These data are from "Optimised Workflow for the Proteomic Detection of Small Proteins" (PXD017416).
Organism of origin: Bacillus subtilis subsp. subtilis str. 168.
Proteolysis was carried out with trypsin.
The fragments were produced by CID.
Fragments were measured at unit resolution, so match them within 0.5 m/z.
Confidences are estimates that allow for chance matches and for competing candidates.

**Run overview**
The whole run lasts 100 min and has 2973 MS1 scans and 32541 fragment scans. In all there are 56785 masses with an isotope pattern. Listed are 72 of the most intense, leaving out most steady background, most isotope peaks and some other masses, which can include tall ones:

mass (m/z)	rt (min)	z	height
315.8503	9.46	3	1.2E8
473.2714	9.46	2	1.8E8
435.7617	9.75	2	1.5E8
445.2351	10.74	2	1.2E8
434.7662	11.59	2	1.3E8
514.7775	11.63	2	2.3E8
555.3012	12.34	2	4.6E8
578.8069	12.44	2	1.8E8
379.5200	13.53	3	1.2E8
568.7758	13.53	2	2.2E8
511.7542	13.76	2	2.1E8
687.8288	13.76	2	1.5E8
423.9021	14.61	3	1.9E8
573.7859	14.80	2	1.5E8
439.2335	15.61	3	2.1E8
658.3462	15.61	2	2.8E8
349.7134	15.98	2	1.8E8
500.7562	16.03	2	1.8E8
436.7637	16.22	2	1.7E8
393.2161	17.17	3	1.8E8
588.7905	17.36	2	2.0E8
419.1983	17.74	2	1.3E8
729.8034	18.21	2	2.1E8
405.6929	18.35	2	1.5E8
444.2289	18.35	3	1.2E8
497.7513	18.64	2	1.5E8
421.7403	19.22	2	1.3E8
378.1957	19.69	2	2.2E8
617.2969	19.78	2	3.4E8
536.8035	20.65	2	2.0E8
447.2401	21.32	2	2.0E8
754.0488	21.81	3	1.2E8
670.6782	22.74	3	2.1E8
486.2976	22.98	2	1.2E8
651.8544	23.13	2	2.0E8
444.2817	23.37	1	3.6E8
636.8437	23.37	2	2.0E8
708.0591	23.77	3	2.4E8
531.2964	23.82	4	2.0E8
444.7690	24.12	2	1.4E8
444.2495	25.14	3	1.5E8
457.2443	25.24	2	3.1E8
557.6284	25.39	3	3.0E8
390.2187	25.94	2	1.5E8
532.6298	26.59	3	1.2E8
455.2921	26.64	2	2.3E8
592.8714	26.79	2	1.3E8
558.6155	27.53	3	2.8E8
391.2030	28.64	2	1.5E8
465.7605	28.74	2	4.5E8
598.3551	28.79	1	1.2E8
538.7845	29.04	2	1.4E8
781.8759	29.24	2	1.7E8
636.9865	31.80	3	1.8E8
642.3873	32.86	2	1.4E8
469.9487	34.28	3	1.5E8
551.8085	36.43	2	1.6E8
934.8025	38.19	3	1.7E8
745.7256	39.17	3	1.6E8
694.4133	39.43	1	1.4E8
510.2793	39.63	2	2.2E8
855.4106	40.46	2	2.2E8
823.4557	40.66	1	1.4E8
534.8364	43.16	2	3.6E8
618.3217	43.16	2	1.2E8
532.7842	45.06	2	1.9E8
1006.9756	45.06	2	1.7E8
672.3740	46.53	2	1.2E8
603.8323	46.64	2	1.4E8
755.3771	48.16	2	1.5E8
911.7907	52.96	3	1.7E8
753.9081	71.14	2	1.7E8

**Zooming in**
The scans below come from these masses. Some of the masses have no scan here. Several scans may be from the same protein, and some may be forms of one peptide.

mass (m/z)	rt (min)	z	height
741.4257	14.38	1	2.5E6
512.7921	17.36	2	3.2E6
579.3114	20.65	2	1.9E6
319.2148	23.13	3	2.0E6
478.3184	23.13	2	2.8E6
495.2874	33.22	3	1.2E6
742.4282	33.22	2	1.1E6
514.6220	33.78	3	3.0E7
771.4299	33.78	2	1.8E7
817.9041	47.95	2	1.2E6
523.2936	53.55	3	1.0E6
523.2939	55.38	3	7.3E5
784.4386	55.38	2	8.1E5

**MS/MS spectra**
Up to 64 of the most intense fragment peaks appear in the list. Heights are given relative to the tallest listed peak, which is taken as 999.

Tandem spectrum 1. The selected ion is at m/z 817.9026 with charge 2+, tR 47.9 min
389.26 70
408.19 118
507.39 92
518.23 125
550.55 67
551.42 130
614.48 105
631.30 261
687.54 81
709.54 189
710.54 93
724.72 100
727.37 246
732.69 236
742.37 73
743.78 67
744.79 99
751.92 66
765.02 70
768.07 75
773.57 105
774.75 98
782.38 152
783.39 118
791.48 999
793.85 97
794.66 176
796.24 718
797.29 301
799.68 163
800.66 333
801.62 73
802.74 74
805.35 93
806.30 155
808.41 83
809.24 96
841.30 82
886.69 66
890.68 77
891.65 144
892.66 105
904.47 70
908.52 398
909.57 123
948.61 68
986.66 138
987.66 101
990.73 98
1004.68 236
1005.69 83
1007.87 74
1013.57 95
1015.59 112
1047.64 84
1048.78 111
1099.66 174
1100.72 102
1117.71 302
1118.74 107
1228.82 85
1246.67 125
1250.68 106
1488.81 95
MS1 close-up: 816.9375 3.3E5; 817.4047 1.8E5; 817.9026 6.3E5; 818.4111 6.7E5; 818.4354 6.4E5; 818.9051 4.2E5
Leading candidate: IATVGDAVNYIQ[+0.9840]NQQ
Assignment confidence: 98%
From: Acyl carrier protein (acpA, P80643)
Explained peaks: 389.26 y3, 518.23 y4, 631.30 y5, 709.54 b8-H2O, 710.54 b8-H2O 13C, 727.37 b8, 794.66 y6, 809.24 prec-H2O 2+, 908.52 y7, 909.57 y7 13C, 986.66 b10-H2O, 987.66 b10-H2O 13C, 1004.68 b10, 1005.69 b10 13C, 1099.66 b11-H2O, 1100.72 b11-H2O 13C, 1117.71 b11, 1118.74 b11 13C, 1228.82 b12-H2O, 1246.67 b12, 1250.68 y11, 1488.81 b14

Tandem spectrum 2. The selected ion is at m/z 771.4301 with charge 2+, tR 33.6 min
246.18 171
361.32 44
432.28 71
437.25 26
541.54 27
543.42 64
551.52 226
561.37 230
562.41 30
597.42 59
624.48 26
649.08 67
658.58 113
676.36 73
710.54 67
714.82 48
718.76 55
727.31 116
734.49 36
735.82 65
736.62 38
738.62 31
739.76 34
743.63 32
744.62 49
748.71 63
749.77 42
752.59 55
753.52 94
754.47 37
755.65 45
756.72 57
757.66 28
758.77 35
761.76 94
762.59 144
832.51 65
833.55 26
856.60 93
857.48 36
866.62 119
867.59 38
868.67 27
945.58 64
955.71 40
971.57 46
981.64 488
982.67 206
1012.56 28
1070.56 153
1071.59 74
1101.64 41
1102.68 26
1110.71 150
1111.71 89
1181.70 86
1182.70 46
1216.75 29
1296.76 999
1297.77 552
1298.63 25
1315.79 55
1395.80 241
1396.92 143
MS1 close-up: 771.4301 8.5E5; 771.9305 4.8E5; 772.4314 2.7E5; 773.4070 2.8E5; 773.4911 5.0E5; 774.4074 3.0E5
Leading candidate: IIVDRLGVDEADVK
Assignment confidence: 99%
From: Acyl carrier protein (acpA, P80643)
Explained peaks: 246.18 y2, 361.32 y3, 432.28 y4, 543.42 y5-H2O, 551.52 y10 2+, 561.37 y5, 562.41 y5 13C, 597.42 b5, 658.58 y12 2+, 676.36 y6, 710.54 b6, 762.59 prec-H2O 2+, 832.51 y8, 833.55 y8 13C, 866.62 b8, 867.59 b8 13C, 945.58 y9, 981.64 b9, 982.67 b9 13C, 1101.64 y10, 1102.68 y10 13C, 1110.71 b10, 1111.71 b10 13C, 1181.70 b11, 1182.70 b11 13C, 1216.75 y11, 1296.76 b12, 1297.77 b12 13C, 1315.79 y12, 1395.80 b13, 1396.92 b13 13C

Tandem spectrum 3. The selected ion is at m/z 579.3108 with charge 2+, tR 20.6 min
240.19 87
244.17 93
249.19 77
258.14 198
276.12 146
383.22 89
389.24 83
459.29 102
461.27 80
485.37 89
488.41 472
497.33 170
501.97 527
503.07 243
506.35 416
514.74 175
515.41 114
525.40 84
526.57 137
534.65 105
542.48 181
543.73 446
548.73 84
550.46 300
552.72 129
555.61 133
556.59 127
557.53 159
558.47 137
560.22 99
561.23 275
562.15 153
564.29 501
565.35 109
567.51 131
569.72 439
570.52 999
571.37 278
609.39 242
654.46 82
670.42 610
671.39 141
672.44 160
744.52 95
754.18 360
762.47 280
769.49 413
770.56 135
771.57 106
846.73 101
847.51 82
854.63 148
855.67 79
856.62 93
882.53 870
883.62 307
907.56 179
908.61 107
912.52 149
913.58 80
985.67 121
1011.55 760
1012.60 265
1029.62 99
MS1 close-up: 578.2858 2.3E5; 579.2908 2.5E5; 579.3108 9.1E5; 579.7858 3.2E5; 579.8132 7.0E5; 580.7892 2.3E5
Leading candidate: [+26.0157]-EGVSRDVIEK
Assignment confidence: 70%
From: 6-carboxyhexanoate--CoA ligase (bioW, P53559), if the peptide is right
Explained peaks: 276.12 y2, 389.24 y3, 488.41 y4, 501.97 y9 2+, 506.35 b9 2+, 570.52 prec-H2O 2+, 670.42 b6, 671.39 b6 13C, 769.49 b7, 770.56 b7 13C, 882.53 b8, 883.62 b8 13C, 1011.55 b9, 1012.60 b9 13C

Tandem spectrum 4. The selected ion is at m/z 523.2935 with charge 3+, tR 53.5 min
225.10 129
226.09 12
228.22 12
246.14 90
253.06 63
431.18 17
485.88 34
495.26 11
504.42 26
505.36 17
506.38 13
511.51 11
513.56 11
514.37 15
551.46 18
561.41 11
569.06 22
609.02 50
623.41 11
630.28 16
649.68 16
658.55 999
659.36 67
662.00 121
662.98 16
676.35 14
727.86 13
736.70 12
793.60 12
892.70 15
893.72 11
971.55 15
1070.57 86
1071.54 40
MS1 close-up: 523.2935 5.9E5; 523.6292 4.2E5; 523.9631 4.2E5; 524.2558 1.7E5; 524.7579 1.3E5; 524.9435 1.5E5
Leading candidate: [+26.0157]-IIVDRLGVDEADVK
Assignment confidence: 75%
From: Acyl carrier protein (acpA, P80643), if the peptide is right
Explained peaks: 225.10 a2, 246.14 y2, 253.06 b2, 504.42 b9 2+, 569.06 b10 2+, 609.02 y11 2+, 658.55 y12 2+, 662.00 b12 2+

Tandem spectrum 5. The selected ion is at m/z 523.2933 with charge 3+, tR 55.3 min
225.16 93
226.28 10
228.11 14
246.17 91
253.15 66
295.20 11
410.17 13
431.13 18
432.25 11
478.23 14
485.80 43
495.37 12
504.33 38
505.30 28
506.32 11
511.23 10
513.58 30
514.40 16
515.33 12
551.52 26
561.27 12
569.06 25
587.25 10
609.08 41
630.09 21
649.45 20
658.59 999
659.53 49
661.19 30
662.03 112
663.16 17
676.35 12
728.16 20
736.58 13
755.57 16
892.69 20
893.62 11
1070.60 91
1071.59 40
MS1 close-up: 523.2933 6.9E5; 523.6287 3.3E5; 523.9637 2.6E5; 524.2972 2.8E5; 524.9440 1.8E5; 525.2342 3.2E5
Relative to scan 2, this peptide measures about 26.01 Da heavier. Shared peaks include scan 2's y2, y10 2+ and y12 2+.
Leading candidate: [+26.0157]-IIVDRLGVDEADVK
Assignment confidence: 80%
From: Acyl carrier protein (acpA, P80643), if the peptide is right
Explained peaks: 225.16 a2, 246.17 y2, 253.15 b2, 504.33 b9 2+, 551.52 y10 2+, 569.06 b10 2+, 609.08 y11 2+, 658.59 y12 2+, 662.03 b12 2+

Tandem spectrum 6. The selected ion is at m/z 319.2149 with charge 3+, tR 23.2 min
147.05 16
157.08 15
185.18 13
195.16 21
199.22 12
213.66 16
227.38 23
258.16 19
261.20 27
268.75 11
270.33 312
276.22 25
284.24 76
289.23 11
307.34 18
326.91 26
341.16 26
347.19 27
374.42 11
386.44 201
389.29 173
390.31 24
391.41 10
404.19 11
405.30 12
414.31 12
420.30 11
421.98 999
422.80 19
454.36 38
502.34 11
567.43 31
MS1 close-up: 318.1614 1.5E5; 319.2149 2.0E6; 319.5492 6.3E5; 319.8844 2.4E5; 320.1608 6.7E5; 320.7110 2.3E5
Leading candidate: LARLLLEK
Assignment confidence: 95%
From: 6-carboxyhexanoate--CoA ligase (bioW, P53559) (or a close relative)
Explained peaks: 195.16 y3 2+, 276.22 y2, 284.24 b5 2+, 386.44 y6 2+, 389.29 y3, 390.31 y3 13C, 421.98 y7 2+, 454.36 b4, 567.43 b5

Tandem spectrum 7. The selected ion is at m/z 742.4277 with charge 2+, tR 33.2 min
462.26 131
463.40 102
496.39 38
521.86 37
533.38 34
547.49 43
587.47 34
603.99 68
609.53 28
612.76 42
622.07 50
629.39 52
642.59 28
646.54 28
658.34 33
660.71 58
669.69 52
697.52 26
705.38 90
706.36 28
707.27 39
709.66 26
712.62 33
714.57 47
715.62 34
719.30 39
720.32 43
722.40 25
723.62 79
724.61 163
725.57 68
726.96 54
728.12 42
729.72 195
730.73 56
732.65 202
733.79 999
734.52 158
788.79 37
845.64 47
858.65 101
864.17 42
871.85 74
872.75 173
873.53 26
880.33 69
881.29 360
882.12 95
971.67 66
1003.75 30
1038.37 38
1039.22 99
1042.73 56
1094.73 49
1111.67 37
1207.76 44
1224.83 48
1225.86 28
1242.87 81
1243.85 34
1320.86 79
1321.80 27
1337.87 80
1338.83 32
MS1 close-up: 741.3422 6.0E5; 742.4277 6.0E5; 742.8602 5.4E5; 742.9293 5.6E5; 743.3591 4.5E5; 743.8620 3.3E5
Leading candidate: QIAEALEARELIK
Assignment confidence: 99%
From: Probable RNA-binding protein YqeI (yqeI, P54454)
Explained peaks: 496.39 b5-NH3, 609.53 b6-NH3, 712.62 y6-NH3, 729.72 y6, 730.73 y6 13C, 733.79 prec-H2O 2+, 858.65 y7, 971.67 y8, 1042.73 y9, 1094.73 b10-NH3, 1111.67 b10, 1207.76 b11-NH3, 1242.87 y11, 1243.85 y11 13C, 1320.86 b12-NH3, 1321.80 b12-NH3 13C

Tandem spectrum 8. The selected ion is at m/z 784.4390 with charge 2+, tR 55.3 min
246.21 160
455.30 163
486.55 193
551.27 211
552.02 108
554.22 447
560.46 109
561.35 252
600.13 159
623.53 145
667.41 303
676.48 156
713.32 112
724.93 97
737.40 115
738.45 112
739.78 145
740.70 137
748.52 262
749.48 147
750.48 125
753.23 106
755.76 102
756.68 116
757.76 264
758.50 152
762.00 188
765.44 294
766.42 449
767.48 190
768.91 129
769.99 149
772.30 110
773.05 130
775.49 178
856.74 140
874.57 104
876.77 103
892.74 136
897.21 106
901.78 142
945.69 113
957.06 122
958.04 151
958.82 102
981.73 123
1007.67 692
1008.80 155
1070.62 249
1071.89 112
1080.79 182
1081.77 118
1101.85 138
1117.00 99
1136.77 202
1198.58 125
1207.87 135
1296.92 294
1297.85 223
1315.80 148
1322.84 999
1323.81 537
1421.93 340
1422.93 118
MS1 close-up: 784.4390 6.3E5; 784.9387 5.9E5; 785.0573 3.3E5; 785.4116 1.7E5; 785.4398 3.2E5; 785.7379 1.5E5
Relative to scan 2, this peptide measures about 26.02 Da heavier. Shared peaks include scan 2's y2, y5, y6, y9 and y12. Moved by the same mass: scan 2's b5 to 623.53, b8 to 892.74, b9 to 1007.67, b10 to 1136.77, b11 to 1207.87.
Leading candidate: [+26.0157]-IIVDRLGVDEADVK
Assignment confidence: 85%
From: Acyl carrier protein (acpA, P80643)
Explained peaks: 246.21 y2, 561.35 y5, 623.53 b5, 676.48 y6, 758.50 y7-NH3, 775.49 y7, 874.57 b8-H2O, 892.74 b8, 945.69 y9, 1007.67 b9, 1008.80 b9 13C, 1136.77 b10, 1207.87 b11, 1315.80 y12, 1322.84 b12, 1323.81 b12 13C, 1421.93 b13, 1422.93 b13 13C

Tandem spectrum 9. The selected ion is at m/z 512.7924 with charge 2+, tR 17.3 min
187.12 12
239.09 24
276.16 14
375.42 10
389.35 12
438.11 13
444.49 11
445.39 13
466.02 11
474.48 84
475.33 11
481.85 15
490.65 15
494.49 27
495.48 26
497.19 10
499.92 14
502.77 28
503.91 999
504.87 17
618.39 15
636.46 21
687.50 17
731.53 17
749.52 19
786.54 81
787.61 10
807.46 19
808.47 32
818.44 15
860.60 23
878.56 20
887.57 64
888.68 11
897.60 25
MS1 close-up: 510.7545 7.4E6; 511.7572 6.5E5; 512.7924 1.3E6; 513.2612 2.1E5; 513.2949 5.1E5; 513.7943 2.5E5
Leading candidate: HTVNALLEK
Assignment confidence: 99%
From: 6-carboxyhexanoate--CoA ligase (bioW, P53559)
Explained peaks: 239.09 b2, 389.35 y3, 503.91 prec-H2O 2+, 636.46 b6, 749.52 b7, 786.54 y7, 787.61 y7 13C, 860.60 b8-H2O, 878.56 b8, 887.57 y8, 888.68 y8 13C

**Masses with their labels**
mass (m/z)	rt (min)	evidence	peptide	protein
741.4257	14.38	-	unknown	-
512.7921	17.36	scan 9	HTVNALLEK	bioW
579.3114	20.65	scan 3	[+26.0157]-EGVSRDVIEK (uncertain)	bioW, if the peptide is right
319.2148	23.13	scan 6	LARLLLEK	bioW (or a close relative)
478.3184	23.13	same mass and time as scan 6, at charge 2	LARLLLEK	bioW (or a close relative)
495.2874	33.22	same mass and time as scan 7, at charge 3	QIAEALEARELIK	yqeI
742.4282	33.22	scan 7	QIAEALEARELIK	yqeI
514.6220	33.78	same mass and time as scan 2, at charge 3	IIVDRLGVDEADVK	acpA
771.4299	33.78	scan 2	IIVDRLGVDEADVK	acpA
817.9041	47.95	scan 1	IATVGDAVNYIQ[+0.9840]NQQ	acpA
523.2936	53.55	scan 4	[+26.0157]-IIVDRLGVDEADVK (uncertain)	acpA, if the peptide is right
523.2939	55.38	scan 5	[+26.0157]-IIVDRLGVDEADVK (uncertain)	acpA, if the peptide is right
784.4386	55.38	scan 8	[+26.0157]-IIVDRLGVDEADVK	acpA

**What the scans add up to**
- Scans 1, 2 and 8: 2 peptides of Acyl carrier protein (acpA, P80643). These scans cover residues 11-24 and 63-77 of its 77 residues. Scans 4 and 5 may belong here too.
- Scans 6 and 9: 2 peptides of 6-carboxyhexanoate--CoA ligase (bioW, P53559). These scans cover residues 41-49 and 94-101 of its 259 residues. 1 of the peptides could also come from a close relative. Scan 3 may belong here too.